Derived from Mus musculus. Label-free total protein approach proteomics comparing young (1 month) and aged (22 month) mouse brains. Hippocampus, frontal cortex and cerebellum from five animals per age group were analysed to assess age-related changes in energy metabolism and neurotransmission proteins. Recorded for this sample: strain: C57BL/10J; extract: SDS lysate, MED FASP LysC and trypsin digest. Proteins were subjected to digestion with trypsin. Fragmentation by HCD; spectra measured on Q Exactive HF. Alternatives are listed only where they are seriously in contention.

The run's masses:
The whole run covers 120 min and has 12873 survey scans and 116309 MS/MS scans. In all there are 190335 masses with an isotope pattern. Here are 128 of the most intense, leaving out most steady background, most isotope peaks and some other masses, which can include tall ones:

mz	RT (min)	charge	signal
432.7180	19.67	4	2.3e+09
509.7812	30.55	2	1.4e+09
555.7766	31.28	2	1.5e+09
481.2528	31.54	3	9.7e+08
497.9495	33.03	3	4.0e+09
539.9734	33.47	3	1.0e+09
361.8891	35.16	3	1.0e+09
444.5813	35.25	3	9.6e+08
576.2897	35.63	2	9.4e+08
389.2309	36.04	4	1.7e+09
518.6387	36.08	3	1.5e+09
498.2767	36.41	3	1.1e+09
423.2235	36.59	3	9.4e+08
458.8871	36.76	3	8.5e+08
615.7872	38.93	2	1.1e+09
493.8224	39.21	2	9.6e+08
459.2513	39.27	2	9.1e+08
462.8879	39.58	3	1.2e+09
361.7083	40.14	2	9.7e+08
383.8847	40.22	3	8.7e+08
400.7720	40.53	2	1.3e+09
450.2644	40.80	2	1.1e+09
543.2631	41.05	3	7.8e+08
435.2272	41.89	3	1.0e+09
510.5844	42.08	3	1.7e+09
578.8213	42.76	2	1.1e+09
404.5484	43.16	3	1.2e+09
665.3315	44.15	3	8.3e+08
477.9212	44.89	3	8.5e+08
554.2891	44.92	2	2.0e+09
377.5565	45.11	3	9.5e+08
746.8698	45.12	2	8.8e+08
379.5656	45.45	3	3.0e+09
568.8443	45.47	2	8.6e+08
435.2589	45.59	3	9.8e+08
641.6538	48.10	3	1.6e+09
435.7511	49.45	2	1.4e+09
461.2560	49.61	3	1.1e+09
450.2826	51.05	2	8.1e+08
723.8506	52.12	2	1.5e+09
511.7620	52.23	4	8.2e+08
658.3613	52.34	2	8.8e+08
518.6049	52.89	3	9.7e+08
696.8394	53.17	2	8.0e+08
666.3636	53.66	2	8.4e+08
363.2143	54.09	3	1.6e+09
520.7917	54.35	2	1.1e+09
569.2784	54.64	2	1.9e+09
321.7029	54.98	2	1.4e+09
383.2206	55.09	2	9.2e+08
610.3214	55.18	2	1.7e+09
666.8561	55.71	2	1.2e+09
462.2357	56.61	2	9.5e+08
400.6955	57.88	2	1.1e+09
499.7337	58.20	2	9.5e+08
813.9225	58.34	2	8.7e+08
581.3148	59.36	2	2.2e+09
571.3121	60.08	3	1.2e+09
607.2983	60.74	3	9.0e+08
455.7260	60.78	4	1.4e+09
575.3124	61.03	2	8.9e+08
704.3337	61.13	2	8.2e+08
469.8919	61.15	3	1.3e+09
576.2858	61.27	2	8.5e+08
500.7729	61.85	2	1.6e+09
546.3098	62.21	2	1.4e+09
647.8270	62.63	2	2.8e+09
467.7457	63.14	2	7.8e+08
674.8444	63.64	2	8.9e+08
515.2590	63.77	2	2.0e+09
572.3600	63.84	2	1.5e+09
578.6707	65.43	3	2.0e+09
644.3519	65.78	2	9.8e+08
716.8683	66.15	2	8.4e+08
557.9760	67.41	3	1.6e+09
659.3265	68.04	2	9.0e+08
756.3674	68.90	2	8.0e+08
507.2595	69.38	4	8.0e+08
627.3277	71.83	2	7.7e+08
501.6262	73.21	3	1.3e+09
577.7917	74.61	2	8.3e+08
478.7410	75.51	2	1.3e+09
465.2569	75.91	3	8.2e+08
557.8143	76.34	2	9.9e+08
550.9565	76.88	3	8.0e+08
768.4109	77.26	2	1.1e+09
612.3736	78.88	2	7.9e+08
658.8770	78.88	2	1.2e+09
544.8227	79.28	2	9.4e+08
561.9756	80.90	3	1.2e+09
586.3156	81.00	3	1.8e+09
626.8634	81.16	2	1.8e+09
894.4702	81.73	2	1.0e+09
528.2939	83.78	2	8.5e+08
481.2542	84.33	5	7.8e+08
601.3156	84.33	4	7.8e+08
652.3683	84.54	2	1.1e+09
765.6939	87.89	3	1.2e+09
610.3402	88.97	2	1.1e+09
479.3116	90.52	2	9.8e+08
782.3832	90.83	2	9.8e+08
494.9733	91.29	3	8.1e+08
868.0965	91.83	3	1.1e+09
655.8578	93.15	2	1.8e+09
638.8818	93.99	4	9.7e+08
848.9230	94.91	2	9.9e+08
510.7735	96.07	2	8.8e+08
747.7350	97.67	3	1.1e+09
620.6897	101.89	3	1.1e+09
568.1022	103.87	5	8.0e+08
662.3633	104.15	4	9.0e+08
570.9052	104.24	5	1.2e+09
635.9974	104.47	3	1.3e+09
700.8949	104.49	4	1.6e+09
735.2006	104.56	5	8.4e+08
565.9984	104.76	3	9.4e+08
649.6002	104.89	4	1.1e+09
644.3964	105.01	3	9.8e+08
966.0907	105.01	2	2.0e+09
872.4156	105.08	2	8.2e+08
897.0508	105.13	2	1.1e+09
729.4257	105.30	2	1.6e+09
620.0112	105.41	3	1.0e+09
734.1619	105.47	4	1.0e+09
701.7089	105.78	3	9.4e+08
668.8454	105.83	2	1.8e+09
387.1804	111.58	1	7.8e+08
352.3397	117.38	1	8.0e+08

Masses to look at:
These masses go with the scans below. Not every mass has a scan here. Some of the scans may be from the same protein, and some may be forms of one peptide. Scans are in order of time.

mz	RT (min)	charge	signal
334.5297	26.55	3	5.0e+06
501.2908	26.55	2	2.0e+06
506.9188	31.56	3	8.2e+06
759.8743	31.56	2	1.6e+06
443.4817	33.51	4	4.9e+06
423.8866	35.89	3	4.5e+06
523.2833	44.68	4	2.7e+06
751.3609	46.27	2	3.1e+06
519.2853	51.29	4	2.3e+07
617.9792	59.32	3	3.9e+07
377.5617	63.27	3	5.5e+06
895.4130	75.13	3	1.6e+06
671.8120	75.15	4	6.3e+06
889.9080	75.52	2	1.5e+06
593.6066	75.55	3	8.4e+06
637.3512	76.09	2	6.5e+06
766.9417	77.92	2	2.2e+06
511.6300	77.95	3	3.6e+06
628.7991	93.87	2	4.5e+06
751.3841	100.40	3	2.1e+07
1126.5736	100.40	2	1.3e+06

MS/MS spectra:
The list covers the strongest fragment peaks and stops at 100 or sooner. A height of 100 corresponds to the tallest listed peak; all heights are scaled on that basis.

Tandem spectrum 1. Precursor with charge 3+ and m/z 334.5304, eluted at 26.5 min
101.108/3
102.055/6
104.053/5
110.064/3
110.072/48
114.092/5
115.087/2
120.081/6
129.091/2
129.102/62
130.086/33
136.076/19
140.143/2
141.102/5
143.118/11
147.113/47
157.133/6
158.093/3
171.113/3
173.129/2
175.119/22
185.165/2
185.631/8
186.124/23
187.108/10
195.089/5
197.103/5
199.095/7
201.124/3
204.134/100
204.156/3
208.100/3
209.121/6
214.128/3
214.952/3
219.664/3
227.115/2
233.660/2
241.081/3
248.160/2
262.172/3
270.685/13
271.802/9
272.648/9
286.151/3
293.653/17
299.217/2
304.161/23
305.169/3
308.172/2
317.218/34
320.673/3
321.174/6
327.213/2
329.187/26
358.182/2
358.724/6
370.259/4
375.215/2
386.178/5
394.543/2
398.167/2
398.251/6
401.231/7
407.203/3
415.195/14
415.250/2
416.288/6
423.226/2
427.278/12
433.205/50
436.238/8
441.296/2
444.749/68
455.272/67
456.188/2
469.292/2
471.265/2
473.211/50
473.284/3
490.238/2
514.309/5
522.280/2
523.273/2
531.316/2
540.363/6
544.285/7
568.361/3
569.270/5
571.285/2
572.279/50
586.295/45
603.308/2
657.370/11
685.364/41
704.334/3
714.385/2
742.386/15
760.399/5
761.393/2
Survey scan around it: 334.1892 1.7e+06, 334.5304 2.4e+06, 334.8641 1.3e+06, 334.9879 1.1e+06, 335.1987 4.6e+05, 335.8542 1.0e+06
Peptide call: LSRNDVIGK
Confidence: 99%
Matched peaks:
ion	m/z
imm(K)	101.108
y1-H2O	129.102
y1-NH3	130.086
y1	147.113
a2	173.129
y2-H2O	186.124
y2-NH3	187.108
b2	201.124
y2	204.134
b5(2+)	293.653
y3	317.218
internal SRN	358.182
internal RND	386.178
y7(2+)	401.231
y4	416.288
y8-NH3(2+)	436.238
y8(2+)	444.749
b4	471.265
internal SRND	473.211
y5	531.316
b5-NH3	569.270
b5	586.295
a6	657.370
b6	685.364
Probable co-eluting peptide: GRLAGIEER/3 at m/z 334.19, with y1 175.119, b2 214.128, y2 304.161, b3 327.213, b4 398.251, y3 433.205, b5 455.272, b6 568.361, y5 603.308

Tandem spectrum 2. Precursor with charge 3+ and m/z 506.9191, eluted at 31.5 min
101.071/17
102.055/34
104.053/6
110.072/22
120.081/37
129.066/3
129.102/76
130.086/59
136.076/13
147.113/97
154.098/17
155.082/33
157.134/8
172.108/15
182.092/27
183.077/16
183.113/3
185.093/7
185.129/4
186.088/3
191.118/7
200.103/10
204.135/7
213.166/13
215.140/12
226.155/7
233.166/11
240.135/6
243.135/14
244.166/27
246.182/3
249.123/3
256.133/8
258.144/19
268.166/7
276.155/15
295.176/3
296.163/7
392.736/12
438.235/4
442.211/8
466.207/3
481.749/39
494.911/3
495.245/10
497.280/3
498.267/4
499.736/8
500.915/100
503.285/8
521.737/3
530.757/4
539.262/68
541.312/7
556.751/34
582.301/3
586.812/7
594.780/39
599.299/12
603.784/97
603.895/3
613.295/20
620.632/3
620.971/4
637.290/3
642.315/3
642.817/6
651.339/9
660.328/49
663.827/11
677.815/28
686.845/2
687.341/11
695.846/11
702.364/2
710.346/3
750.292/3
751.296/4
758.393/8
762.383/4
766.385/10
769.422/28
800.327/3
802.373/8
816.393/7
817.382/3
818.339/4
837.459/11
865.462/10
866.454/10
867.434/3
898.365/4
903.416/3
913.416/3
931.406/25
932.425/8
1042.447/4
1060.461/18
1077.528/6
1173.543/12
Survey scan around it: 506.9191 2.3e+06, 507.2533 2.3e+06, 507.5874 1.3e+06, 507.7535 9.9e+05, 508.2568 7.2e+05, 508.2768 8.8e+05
Peptide call: QALEDSTRDNLEK
Confidence: 99%
Matched peaks:
ion	m/z
a1	101.071
imm(E)	102.055
y1-H2O	129.102
y1-NH3	130.086
y1	147.113
internal AL-CO	157.134
a2	172.108
b2-H2O	182.092
b2-NH3	183.077
internal AL	185.129
b2	200.103
internal LE-CO	215.140
internal LE	243.135
y2-H2O	258.144
y2	276.155
b3-H2O	295.176
b3-NH3	296.163
y7(2+)	438.235
y8(2+)	481.749
b9-H2O(2+)	499.736
prec-H2O(3+)	500.915
y4	503.285
y9(2+)	539.262
b10-H2O(2+)	556.751
y10-H2O(2+)	594.780
y10(2+)	603.784
b11-H2O(2+)	613.295
y11(2+)	660.328
b12-H2O(2+)	677.815
y12-H2O(2+)	686.845
y12(2+)	695.846
y9	1077.528

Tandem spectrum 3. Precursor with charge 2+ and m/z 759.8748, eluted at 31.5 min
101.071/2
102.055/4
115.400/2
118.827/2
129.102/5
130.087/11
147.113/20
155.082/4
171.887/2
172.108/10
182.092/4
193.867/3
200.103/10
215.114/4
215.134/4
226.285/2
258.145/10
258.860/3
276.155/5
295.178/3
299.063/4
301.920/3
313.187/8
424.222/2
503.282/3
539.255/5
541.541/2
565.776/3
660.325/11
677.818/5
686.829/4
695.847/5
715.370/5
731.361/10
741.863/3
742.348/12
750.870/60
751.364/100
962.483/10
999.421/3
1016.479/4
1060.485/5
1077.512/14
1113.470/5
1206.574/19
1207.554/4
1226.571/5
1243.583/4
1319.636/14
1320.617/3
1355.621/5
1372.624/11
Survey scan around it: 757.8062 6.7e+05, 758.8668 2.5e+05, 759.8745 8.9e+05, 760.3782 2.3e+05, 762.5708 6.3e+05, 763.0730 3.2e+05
The same neutral mass as scan 2, at another charge and at about the same time. Shared peaks include scan 2's b2, y1, y2, y4, y9, y9(2+), y11(2+) and y12(2+).
Peptide call: QALEDSTRDNLEK
Confidence: 99%
Matched peaks:
ion	m/z
a1	101.071
imm(E)	102.055
y1-H2O	129.102
y1-NH3	130.087
y1	147.113
a2	172.108
b2-H2O	182.092
b2	200.103
y2-H2O	258.145
y2	276.155
b3-H2O	295.178
b3	313.187
b4-H2O	424.222
y4	503.282
y9(2+)	539.255
y11(2+)	660.325
b12-H2O(2+)	677.818
b12(2+)	686.829
y12(2+)	695.847
prec-H2O(2+)	750.870
prec-NH3(2+)	751.364
y8	962.483
b9-NH3	999.421
b9	1016.479
y9-NH3	1060.485
y9	1077.512
b10-NH3	1113.470
y10	1206.574
b11-NH3	1226.571
b11	1243.583
y11	1319.636
b12-NH3	1355.621
b12	1372.624

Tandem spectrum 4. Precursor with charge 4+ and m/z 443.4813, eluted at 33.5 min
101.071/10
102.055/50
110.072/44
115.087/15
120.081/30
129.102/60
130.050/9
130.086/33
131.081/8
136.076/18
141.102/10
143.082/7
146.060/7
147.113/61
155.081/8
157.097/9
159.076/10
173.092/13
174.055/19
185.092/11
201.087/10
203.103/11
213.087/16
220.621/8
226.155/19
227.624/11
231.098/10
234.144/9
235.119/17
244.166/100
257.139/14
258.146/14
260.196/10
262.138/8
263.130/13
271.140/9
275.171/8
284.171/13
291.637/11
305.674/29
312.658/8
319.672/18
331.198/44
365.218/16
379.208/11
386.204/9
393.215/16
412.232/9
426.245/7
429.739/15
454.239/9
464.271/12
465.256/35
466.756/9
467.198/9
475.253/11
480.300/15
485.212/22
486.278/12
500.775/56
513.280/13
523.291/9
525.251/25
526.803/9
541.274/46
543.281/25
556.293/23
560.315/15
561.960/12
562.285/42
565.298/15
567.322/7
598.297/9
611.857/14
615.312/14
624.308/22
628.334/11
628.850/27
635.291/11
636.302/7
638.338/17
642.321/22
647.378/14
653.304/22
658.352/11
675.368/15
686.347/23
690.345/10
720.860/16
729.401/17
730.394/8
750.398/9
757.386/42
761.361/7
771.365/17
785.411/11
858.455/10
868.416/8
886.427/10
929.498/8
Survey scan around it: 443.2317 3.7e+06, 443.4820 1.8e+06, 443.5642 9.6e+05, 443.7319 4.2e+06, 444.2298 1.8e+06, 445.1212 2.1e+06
Peptide call: SPRAETEAAESRLEPK
Confidence: 99%
Matched peaks:
ion	m/z
imm(E)	102.055
y1-H2O	129.102
y1-NH3	130.086
y1	147.113
a2	157.097
b2	185.092
y2-H2O	226.155
y2	244.166
b5-H2O(2+)	262.138
b5(2+)	271.140
b6-H2O(2+)	312.658
y6(2+)	365.218
b4	412.232
y7(2+)	429.739
internal PRAE	454.239
y8(2+)	465.256
y9(2+)	500.775
a5	513.280
b5	541.274
y10-H2O(2+)	556.293
y15(3+)	561.960
y10(2+)	565.298
b6-H2O	624.308
b6	642.321
b7	771.365
y8	929.498
Probable co-eluting peptide: SRSHGIFPDPSK/3 at m/z 443.23, with y2 234.144, y3 331.198, b5 525.251, y5 543.281, b6 638.338, y6 690.345, b7 785.411

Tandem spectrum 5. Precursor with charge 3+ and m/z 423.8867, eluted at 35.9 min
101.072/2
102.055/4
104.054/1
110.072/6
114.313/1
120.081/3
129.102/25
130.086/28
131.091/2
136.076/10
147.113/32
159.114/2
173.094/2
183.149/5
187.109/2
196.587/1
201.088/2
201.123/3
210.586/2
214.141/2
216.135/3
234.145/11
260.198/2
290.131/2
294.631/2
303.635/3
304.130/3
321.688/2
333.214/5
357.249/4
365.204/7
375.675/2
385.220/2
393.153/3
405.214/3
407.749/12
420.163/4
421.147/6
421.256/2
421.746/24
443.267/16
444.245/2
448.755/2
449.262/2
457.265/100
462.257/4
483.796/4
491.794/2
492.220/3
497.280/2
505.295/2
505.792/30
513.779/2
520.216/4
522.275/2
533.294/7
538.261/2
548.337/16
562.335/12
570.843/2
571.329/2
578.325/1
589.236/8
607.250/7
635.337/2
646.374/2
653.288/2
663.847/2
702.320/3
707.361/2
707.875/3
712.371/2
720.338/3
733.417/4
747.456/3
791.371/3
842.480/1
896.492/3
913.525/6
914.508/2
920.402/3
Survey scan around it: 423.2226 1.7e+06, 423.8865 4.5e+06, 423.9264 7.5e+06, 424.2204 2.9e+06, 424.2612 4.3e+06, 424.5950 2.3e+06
Peptide call: QDGHVSLAEVSK
Confidence: 99%
Matched peaks:
ion	m/z
a1	101.072
imm(E)	102.055
imm(H)	110.072
y1-H2O	129.102
y1-NH3	130.086
y1-NH3 isotope	131.091
y1	147.113
b4-H2O(2+)	210.586
y2-H2O	216.135
y2	234.145
b6-H2O(2+)	303.635
b6-NH3(2+)	304.130
y3	333.214
b4-H2O	420.163
b4-NH3	421.147
y4-H2O	444.245
y4	462.257
y10(2+)	513.779
b5-NH3	520.216
y5	533.294
b6-NH3	607.250
y6	646.374
b7-NH3	720.338
y7	733.417
b8-NH3	791.371
b9-NH3	920.402

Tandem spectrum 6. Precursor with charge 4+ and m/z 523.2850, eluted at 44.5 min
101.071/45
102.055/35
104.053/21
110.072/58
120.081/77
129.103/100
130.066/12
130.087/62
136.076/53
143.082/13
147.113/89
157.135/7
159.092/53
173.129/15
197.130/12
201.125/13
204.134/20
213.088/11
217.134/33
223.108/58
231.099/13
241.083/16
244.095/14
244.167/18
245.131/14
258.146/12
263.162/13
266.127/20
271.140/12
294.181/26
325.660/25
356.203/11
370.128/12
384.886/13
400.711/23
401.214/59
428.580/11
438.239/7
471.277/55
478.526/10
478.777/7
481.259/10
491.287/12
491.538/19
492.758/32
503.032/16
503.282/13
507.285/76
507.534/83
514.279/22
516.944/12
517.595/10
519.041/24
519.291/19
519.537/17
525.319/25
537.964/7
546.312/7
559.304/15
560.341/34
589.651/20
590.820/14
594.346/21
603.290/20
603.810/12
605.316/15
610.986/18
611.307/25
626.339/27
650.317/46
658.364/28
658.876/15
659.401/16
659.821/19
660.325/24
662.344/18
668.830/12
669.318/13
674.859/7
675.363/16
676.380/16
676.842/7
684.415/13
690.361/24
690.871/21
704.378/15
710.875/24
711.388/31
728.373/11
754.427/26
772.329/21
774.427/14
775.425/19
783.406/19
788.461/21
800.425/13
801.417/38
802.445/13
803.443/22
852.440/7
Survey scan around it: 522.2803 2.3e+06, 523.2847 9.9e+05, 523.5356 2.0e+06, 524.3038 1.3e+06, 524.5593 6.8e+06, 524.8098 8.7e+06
Peptide call: DM[Oxidation]IARPRQPVAQWHQLK
Confidence: 99%
Matched peaks:
ion	m/z
imm(Q)	101.071
imm(M)	104.053
imm(H)	110.072
y1-H2O	129.103
y1-NH3	130.087
y1	147.113
imm(W)	159.092
y4(2+)	263.162
y5(2+)	356.203
b8(2+)	492.758
prec-CH4SO(4+)	507.285
prec-CH4SO(4+) isotope	507.534
y4	525.319
b10(2+)	590.820
b5	603.290
b15(3+)	610.986
b11(2+)	626.339
b12(2+)	690.361
y5	711.388
b13(2+)	783.406

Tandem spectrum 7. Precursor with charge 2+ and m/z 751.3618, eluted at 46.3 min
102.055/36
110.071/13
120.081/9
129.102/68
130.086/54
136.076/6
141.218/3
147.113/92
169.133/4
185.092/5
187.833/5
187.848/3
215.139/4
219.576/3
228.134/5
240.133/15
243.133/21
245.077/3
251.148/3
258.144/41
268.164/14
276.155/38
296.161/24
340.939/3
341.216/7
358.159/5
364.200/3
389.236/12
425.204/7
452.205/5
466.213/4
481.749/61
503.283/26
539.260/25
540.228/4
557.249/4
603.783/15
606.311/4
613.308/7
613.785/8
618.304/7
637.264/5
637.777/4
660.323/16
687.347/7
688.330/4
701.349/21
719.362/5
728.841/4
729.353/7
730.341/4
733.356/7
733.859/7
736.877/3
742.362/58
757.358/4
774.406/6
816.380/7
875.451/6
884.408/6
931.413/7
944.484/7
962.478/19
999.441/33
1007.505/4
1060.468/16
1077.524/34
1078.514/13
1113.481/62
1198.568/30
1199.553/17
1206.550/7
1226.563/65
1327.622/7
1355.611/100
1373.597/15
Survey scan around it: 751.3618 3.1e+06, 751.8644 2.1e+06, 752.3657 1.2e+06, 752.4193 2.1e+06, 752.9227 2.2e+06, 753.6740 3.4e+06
Against scan 3, this peptide measures about 17.03 Da lighter. Shared peaks include that scan's y1, y2, y4, y8, y9, y9(2+), y10 and y11(2+). Moved by the same mass: that scan's b3 to 296.161, b9 to 999.441, b11 to 1226.563, b12 to 1355.611.
Peptide call: [Gln->pyro-Glu]-QALEDSTRDNLEK
Confidence: 99%
Matched peaks:
ion	m/z
imm(E)	102.055
y1-H2O	129.102
y1-NH3	130.086
y1	147.113
internal LE-CO	215.139
internal NL	228.134
internal LE	243.133
internal ED	245.077
y2-H2O	258.144
a3	268.164
y2	276.155
b3	296.161
internal LED	358.159
y3	389.236
b4	425.204
y8(2+)	481.749
y4	503.283
y9(2+)	539.260
b5	540.228
b10(2+)	557.249
y10(2+)	603.783
b11(2+)	613.785
y5	618.304
y11(2+)	660.323
prec-H2O(2+)	742.362
y6	774.406
y7	875.451
b8	884.408
y8-H2O	944.484
y8	962.478
b9	999.441
y9	1077.524
b10	1113.481
a11	1198.568
y10	1206.550
b11	1226.563
b12	1355.611

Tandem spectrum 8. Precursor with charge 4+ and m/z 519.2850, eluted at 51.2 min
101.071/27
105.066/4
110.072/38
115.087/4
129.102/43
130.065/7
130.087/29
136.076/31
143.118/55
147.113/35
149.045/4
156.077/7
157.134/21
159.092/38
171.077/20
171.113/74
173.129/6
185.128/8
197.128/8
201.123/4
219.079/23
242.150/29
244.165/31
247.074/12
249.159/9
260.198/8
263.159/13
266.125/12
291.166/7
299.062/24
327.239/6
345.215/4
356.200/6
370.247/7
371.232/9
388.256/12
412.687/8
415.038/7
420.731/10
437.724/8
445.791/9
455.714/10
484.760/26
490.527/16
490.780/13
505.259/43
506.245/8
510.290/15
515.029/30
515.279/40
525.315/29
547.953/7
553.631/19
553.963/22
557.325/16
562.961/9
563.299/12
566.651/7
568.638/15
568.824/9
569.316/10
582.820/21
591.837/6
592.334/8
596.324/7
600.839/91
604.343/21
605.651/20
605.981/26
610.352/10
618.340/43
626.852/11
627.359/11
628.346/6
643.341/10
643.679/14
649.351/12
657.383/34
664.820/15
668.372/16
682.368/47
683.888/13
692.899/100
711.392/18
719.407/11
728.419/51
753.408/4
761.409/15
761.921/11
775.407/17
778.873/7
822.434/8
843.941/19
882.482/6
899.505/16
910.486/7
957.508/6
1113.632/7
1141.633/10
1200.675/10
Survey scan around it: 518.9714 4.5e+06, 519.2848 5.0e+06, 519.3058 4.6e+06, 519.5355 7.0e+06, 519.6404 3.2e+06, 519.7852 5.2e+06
Compared with scan 6, this peptide measures about 16.00 Da lighter. Recurring here: scan 6's y1, y4, y4(2+), y5 and y5(2+). Moved by the same mass, divided by the ion's charge: that scan's b8(2+) to 484.760, b10(2+) to 582.820, b11(2+) to 618.340, b12(2+) to 682.368, b13(2+) to 775.407.
Peptide call: DMIARPRQPVAQWHQLK
Confidence: 99%
Matched peaks:
ion	m/z
imm(Q)	101.071
imm(H)	110.072
y1-H2O	129.102
y1-NH3	130.087
y1	147.113
imm(W)	159.092
a2	219.079
b2	247.074
y2	260.198
y4(2+)	263.159
y5(2+)	356.200
y3-H2O	370.247
y3-NH3	371.232
y3	388.256
b7(2+)	420.731
b8(2+)	484.760
y16(4+)	490.527
y16(4+) isotope	490.780
prec-NH3(4+)	515.029
prec-NH3(4+) isotope	515.279
y4	525.315
b14(3+)	562.961
b14(3+) isotope	563.299
b10(2+)	582.820
b15(3+)	605.651
b15(3+) isotope	605.981
b11(2+)	618.340
b16(3+)	643.341
b16(3+) isotope	643.679
b12(2+)	682.368
y5	711.392
b13(2+)	775.407
b7-H2O	822.434
b14(2+)	843.941
y7	910.486
Probable co-eluting peptide: VAAISTIVNRGQTPK/3 at m/z 518.97, with b2 171.113, b3 242.150, y2 244.165, y3 345.215, y8 899.505, y10 1113.632, y11 1200.675

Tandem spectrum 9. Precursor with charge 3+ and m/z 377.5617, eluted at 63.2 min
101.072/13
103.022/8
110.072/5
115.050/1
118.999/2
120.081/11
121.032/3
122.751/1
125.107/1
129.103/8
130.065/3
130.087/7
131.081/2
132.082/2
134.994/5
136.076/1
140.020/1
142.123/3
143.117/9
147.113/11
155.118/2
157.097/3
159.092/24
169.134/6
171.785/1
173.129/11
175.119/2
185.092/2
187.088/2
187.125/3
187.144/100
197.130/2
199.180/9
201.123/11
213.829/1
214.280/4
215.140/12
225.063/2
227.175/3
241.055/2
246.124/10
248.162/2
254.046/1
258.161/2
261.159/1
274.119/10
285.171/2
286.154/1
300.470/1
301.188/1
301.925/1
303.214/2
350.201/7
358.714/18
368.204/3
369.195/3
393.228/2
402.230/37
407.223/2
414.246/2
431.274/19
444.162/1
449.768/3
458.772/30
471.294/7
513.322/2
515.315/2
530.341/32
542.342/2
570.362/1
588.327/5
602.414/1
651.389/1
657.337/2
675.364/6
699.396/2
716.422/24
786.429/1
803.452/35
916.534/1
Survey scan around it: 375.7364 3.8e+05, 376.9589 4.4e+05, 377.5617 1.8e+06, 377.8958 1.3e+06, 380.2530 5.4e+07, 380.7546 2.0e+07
Peptide call: TLLSWVQRK
Confidence: 99%
Matched peaks:
ion	m/z
imm(Q)	101.072
y1-H2O	129.103
y1-NH3	130.087
y1	147.113
imm(W)	159.092
internal LS-CO	173.129
a2	187.144
b2-H2O	197.130
internal LL-CO	199.180
internal LS	201.123
b2	215.140
internal LL	227.175
internal SW-CO	246.124
internal WV-CO	258.161
internal SW	274.119
internal WV	286.154
y2	303.214
y5-NH3(2+)	350.201
y5(2+)	358.714
y6-H2O(2+)	393.228
y6(2+)	402.230
y3-NH3	414.246
y3	431.274
y7-H2O(2+)	449.768
y7(2+)	458.772
y8(2+)	515.315
y4	530.341
y5-NH3	699.396
y5	716.422
y6-NH3	786.429
y6	803.452
y7	916.534

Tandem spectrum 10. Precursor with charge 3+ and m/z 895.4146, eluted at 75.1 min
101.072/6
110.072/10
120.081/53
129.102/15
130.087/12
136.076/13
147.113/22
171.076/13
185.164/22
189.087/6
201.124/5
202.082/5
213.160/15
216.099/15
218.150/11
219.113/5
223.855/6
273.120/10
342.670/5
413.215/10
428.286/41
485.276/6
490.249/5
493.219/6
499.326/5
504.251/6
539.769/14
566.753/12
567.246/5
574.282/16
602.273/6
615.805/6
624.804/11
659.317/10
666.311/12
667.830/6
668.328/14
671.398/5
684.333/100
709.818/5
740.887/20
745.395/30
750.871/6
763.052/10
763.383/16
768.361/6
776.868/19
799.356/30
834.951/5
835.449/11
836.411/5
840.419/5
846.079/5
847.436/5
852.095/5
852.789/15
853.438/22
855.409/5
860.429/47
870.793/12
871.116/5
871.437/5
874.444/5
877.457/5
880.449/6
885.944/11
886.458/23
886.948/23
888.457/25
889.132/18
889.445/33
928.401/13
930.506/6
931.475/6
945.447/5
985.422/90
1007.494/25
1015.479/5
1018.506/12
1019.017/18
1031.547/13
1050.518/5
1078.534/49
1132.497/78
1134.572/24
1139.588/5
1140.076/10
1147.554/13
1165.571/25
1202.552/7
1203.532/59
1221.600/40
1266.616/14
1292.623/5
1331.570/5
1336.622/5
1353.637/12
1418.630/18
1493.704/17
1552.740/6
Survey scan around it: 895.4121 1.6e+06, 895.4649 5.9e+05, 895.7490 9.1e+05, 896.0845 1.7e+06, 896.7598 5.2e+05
Peptide call: FNRDLVDFASTSQAFGEDPSSHEK
Confidence: 99%
Matched peaks:
ion	m/z
imm(Q)	101.072
imm(H)	110.072
imm(F)	120.081
y1-H2O	129.102
y1-NH3	130.087
y1	147.113
internal ST-H2O	171.076
internal LV-CO	185.164
internal ST	189.087
internal LV	213.160
internal SQ	216.099
internal FA	219.113
y6(2+)	342.670
y3	413.215
y9(2+)	493.219
b8(2+)	504.251
b9(2+)	539.769
y10(2+)	566.753
b10-H2O(2+)	574.282
y11(2+)	602.273
b11-H2O(2+)	624.804
y6-H2O	666.311
b12-H2O(2+)	668.328
y6	684.333
y13(2+)	709.818
b6	745.395
b14-NH3(2+)	768.361
b14(2+)	776.868
y7	799.356
b7	860.429
y8	928.401
y9	985.422
b8	1007.494
b9	1078.534
y10	1132.497
b10-H2O	1147.554
b10	1165.571
y11	1203.532
b11	1266.616
y12	1331.570
b12-NH3	1336.622
b12	1353.637
y13	1418.630
b14	1552.740

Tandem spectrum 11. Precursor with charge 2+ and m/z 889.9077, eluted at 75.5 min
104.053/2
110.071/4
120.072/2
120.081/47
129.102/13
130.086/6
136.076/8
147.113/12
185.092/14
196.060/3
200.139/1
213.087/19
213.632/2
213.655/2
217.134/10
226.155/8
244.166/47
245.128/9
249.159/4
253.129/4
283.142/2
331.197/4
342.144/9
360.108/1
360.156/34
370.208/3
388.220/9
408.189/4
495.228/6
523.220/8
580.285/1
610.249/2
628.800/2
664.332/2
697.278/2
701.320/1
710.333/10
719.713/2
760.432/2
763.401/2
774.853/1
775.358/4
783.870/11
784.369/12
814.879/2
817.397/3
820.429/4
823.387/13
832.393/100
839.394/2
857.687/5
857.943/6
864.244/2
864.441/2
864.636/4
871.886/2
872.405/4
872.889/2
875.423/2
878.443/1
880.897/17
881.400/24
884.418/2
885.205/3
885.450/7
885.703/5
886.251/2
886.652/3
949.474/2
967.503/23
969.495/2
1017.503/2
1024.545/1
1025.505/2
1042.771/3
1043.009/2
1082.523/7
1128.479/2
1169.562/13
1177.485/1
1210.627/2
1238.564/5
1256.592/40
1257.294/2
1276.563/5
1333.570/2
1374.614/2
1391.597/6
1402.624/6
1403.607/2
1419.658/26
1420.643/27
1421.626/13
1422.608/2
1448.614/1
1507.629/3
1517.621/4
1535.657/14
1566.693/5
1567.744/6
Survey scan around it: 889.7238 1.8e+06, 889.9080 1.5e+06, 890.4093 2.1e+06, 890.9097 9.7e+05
Peptide call: DPFYSSDFRFEGSPK
Confidence: 99%
Matched peaks:
ion	m/z
imm(F)	120.081
y1-H2O	129.102
y1-NH3	130.086
imm(Y)	136.076
y1	147.113
a2	185.092
b2	213.087
internal PF-CO	217.134
y2-H2O	226.155
y2	244.166
internal PF	245.128
y3	331.197
b3-H2O	342.144
b3	360.156
y4-H2O	370.208
y4	388.220
a4	495.228
b4	523.220
internal FRFE	580.285
b5	610.249
y11(2+)	628.800
y6	664.332
b6	697.278
y12-H2O(2+)	701.320
y12(2+)	710.333
y13-H2O(2+)	774.853
y13-NH3(2+)	775.358
y13(2+)	783.870
y13(2+) isotope	784.369
y7	820.429
y14-H2O(2+)	823.387
y14(2+)	832.393
prec-H2O(2+)	880.897
prec-NH3(2+)	881.400
y8	967.503
y9	1082.523
y10	1169.562
y11	1256.592
b11	1391.597
y12-NH3	1402.624
y12	1419.658
b12	1448.614
b13-H2O	1517.621
b13	1535.657

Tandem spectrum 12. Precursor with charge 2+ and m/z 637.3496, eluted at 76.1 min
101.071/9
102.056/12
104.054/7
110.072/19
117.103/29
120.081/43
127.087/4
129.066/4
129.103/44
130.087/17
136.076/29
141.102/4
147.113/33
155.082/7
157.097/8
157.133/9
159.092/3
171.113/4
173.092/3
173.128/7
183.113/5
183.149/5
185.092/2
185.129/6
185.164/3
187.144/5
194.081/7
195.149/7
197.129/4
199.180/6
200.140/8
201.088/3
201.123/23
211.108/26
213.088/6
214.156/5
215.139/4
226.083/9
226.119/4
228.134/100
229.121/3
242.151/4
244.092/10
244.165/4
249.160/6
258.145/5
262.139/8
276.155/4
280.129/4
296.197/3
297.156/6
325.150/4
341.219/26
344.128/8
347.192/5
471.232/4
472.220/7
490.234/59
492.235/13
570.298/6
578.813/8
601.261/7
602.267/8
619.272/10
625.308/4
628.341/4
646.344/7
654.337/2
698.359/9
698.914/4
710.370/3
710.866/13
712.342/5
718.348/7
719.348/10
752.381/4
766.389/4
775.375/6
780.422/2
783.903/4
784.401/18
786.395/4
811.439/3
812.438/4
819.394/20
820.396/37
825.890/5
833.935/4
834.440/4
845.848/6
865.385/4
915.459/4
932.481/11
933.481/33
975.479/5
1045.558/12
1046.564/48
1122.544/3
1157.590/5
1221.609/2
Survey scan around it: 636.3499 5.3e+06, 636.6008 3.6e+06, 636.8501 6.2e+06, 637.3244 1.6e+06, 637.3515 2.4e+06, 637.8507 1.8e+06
Peptide call: VQLLTVEPMDK at M+1
Confidence: 99%
Matched peaks:
ion	m/z
imm(Q)	101.071
imm(E)	102.056
imm(M)	104.054
y1-H2O	129.103
y1-NH3	130.087
y1	147.113
a2	200.140
b2-NH3	211.108
b2	228.134
y2	262.139
b3	341.219
internal PMD	344.128
y4-H2O	472.220
y4	490.234
y5-H2O	601.261
y5-H2O isotope	602.267
y5	619.272
prec-NH3(2+)	628.341
y6	718.348
y6 isotope	719.348
y7	819.394
y7 isotope	820.396
y8-NH3	915.459
y8	932.481
y8 isotope	933.481
y9	1045.558
y9 isotope	1046.564

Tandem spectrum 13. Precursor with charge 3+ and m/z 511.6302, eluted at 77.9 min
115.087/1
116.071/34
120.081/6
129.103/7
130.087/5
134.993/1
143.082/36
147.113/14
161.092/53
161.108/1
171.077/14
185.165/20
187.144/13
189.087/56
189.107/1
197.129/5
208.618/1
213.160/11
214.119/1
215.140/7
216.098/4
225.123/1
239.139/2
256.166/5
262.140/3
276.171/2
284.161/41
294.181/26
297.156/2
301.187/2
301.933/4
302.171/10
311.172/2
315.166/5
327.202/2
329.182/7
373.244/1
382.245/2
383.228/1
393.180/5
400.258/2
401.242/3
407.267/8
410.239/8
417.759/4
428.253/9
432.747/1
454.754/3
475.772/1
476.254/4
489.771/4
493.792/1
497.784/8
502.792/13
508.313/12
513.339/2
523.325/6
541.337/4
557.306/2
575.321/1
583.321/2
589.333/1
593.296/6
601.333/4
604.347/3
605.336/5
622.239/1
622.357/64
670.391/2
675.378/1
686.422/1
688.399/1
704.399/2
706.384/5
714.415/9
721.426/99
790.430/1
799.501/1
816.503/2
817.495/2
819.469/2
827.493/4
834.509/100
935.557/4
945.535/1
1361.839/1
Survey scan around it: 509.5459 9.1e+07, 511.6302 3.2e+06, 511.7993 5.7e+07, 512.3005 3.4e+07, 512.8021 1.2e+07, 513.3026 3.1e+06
Peptide call: LRETTIIITVMDK
Confidence: 90%
Matched peaks:
ion	m/z
y1-H2O	129.103
y1-NH3	130.087
y1	147.113
y2	262.140
y5(2+)	297.156
y3	393.180
y7(2+)	410.239
b5-H2O	583.321
y5	593.296
b5	601.333
a6	686.422
y6	706.384
b6	714.415
a7	799.501
y7	819.469
b7	827.493
Probable co-eluting peptide: STLVNTLFK/2 at m/z 511.80, with b2 189.087, y2 294.181, b3 302.171, b4 401.242, y3 407.267, y4 508.313, y5 622.357, y6 721.426, y7 834.509, y8 935.557

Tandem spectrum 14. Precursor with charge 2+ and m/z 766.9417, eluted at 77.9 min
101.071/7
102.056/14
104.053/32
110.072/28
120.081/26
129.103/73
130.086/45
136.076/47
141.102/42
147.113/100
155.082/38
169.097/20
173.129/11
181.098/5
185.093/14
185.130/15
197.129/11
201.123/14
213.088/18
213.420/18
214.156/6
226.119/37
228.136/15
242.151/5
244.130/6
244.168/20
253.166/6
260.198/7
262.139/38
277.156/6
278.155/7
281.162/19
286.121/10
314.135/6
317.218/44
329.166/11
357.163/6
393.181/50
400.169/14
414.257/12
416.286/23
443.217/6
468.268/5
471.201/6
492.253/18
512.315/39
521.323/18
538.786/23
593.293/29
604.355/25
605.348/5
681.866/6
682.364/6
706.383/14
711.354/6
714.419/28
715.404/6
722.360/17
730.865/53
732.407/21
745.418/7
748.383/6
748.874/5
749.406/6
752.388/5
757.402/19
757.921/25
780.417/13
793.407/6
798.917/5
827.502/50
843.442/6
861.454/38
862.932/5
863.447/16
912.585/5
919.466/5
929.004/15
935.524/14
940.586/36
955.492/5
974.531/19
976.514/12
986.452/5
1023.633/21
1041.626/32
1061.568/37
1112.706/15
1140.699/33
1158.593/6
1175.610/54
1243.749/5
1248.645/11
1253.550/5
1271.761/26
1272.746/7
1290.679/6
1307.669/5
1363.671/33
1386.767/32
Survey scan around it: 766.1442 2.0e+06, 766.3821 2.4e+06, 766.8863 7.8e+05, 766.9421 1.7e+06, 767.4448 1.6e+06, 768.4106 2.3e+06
Same neutral mass as scan 13, at another charge and at about the same time. Recurring here: scan 13's b6, b7, y1, y2, y3, y5 and y6.
Peptide call: LRETTIIITVMDK
Confidence: 99%
Matched peaks:
ion	m/z
imm(E)	102.056
imm(M)	104.053
y1-H2O	129.103
y1-NH3	130.086
y1	147.113
y2-H2O	244.130
b2-NH3	253.166
y2	262.139
y3	393.181
b7(2+)	414.257
y4	492.253
b9-H2O(2+)	512.315
b9(2+)	521.323
y5	593.293
y6	706.383
b6	714.419
prec-H2O(2+)	757.921
b7	827.502
a8	912.585
b8	940.586
b9-H2O	1023.633
b9	1041.626
a10	1112.706
b10	1140.699
a11	1243.749
b11	1271.761
b12	1386.767

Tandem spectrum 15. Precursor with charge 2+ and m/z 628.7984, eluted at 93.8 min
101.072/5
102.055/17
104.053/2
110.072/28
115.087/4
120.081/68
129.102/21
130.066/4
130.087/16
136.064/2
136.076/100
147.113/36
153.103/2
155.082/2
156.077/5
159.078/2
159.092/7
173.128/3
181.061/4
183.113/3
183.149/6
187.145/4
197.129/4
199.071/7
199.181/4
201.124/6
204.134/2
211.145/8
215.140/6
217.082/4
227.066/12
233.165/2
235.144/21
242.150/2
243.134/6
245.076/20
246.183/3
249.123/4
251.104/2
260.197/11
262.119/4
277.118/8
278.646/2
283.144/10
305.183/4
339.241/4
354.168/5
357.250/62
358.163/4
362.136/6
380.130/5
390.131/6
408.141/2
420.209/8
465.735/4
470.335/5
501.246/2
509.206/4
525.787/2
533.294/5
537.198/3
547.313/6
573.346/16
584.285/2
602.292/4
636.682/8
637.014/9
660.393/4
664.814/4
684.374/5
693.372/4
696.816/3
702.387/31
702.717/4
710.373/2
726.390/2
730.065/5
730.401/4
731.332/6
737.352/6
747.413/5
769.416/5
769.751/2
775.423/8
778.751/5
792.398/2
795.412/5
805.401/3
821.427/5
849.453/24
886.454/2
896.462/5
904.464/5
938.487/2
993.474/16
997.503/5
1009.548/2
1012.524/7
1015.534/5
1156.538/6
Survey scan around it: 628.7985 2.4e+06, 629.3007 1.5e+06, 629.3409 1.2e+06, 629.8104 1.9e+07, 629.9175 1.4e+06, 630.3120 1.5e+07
Peptide call: EDYFECIPLK
Confidence: 99%
Matched peaks:
ion	m/z
a1	102.055
imm(F)	120.081
y1-H2O	129.102
y1-NH3	130.087
imm(Y)	136.076
y1	147.113
internal IP-CO	183.149
internal IP	211.145
a2	217.082
b2-H2O	227.066
b2	245.076
internal FE-CO	249.123
y2	260.197
internal FE	277.118
y3-H2O	339.241
y3	357.250
internal FEC	380.130
b3-H2O	390.131
b3	408.141
y4	470.335
b4-H2O	537.198
y5	573.346
y6-H2O	684.374
y6	702.387
y7	849.453
y8	1012.524

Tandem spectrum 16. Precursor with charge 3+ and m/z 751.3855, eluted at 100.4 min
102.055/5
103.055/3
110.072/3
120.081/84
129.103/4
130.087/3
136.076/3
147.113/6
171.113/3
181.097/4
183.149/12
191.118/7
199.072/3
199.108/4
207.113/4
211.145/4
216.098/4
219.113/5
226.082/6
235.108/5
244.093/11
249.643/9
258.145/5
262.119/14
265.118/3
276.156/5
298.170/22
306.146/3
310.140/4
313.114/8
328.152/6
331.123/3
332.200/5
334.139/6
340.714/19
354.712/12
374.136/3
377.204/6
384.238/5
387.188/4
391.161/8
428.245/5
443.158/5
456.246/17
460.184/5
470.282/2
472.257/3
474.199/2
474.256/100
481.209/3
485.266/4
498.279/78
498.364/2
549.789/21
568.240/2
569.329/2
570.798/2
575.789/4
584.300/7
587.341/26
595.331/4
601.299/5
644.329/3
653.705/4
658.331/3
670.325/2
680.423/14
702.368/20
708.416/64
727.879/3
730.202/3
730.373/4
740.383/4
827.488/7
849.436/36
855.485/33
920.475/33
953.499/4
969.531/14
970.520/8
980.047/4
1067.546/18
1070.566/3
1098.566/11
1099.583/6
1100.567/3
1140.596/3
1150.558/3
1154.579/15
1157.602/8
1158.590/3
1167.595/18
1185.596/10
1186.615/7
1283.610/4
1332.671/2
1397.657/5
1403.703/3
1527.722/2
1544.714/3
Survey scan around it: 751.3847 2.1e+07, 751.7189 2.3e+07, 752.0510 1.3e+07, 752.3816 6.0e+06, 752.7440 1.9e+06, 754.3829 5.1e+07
Peptide call: RNLNPIFNESFAFDIPTEK
Confidence: 99%
Matched peaks:
ion	m/z
imm(E)	102.055
imm(F)	120.081
y1-H2O	129.103
y1-NH3	130.087
y1	147.113
internal PT-CO	171.113
internal PT-H2O	181.097
internal PI-CO	183.149
internal FA-CO	191.118
internal PT	199.108
internal SF-CO	207.113
internal PI	211.145
internal NE-CO	216.098
internal FA	219.113
internal NE-H2O	226.082
internal SF	235.108
internal NE	244.093
b4(2+)	249.643
y2-H2O	258.145
internal FN	262.119
y2	276.156
b5(2+)	298.170
internal SFA	306.146
internal PTE-H2O	310.140
internal NES-H2O	313.114
internal PTE	328.152
internal NES	331.123
internal AFD	334.139
b6(2+)	354.712
y3	377.204
b3	384.238
internal FNE	391.161
b7(2+)	428.245
y4-H2O	456.246
a4	470.282
internal NPIF	472.257
y4	474.256
internal FAFD	481.209
b8(2+)	485.266
b4	498.279
b9(2+)	549.789
y5-H2O	569.329
b10-H2O(2+)	584.300
y5	587.341
b5	595.331
internal PIFNE	601.299
b11-NH3(2+)	658.331
a6	680.423
y6	702.368
b6	708.416
a7	827.488
y7	849.436
b7	855.485
y8	920.475
b8	969.531
y9	1067.546
b9	1098.566
y10	1154.579
a10	1157.602
b10-H2O	1167.595
b10	1185.596
y11	1283.610
b11	1332.671
y12	1397.657
b12	1403.703

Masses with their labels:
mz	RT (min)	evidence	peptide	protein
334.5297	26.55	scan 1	LSRNDVIGK	Syt7
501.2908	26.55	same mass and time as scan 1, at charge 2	LSRNDVIGK	Syt7
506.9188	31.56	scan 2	QALEDSTRDNLEK	Clmn
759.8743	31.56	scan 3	QALEDSTRDNLEK	Clmn
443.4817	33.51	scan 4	SPRAETEAAESRLEPK	Clmn
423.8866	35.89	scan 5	QDGHVSLAEVSK	Clmn
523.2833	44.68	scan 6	DM[Oxidation]IARPRQPVAQWHQLK	Syt7
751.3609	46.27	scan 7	[Gln->pyro-Glu]-QALEDSTRDNLEK	Clmn
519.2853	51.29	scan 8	DMIARPRQPVAQWHQLK	Syt7
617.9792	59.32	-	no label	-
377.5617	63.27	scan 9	TLLSWVQRK	Clmn
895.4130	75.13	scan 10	FNRDLVDFASTSQAFGEDPSSHEK	Clmn
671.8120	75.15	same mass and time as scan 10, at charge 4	FNRDLVDFASTSQAFGEDPSSHEK	Clmn
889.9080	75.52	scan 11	DPFYSSDFRFEGSPK	Clmn
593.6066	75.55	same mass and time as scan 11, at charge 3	DPFYSSDFRFEGSPK	Clmn
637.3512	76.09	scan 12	VQLLTVEPMDK at M+1	Clmn
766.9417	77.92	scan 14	LRETTIIITVMDK	Syt7
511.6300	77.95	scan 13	LRETTIIITVMDK	Syt7
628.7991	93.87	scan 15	EDYFECIPLK	Clmn
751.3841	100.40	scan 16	RNLNPIFNESFAFDIPTEK	Syt7
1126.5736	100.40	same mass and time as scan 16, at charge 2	RNLNPIFNESFAFDIPTEK	Syt7

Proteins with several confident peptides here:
- Scans 1, 6, 8, 13, 14 and 16: 4 peptides of Synaptotagmin-7 (Syt7, Q9R0N7). These scans cover residues 327-358, 361-369 and 386-402 of its 403 residues.
- Scans 2, 3, 4, 5, 7, 9, 10, 11, 12 and 15: 8 peptides of Calmin (Clmn, Q8C5W0). These scans cover residues 192-200, 237-249, 441-455, 463-474, 552-572, 576-599 and 621-636 of its 1052 residues.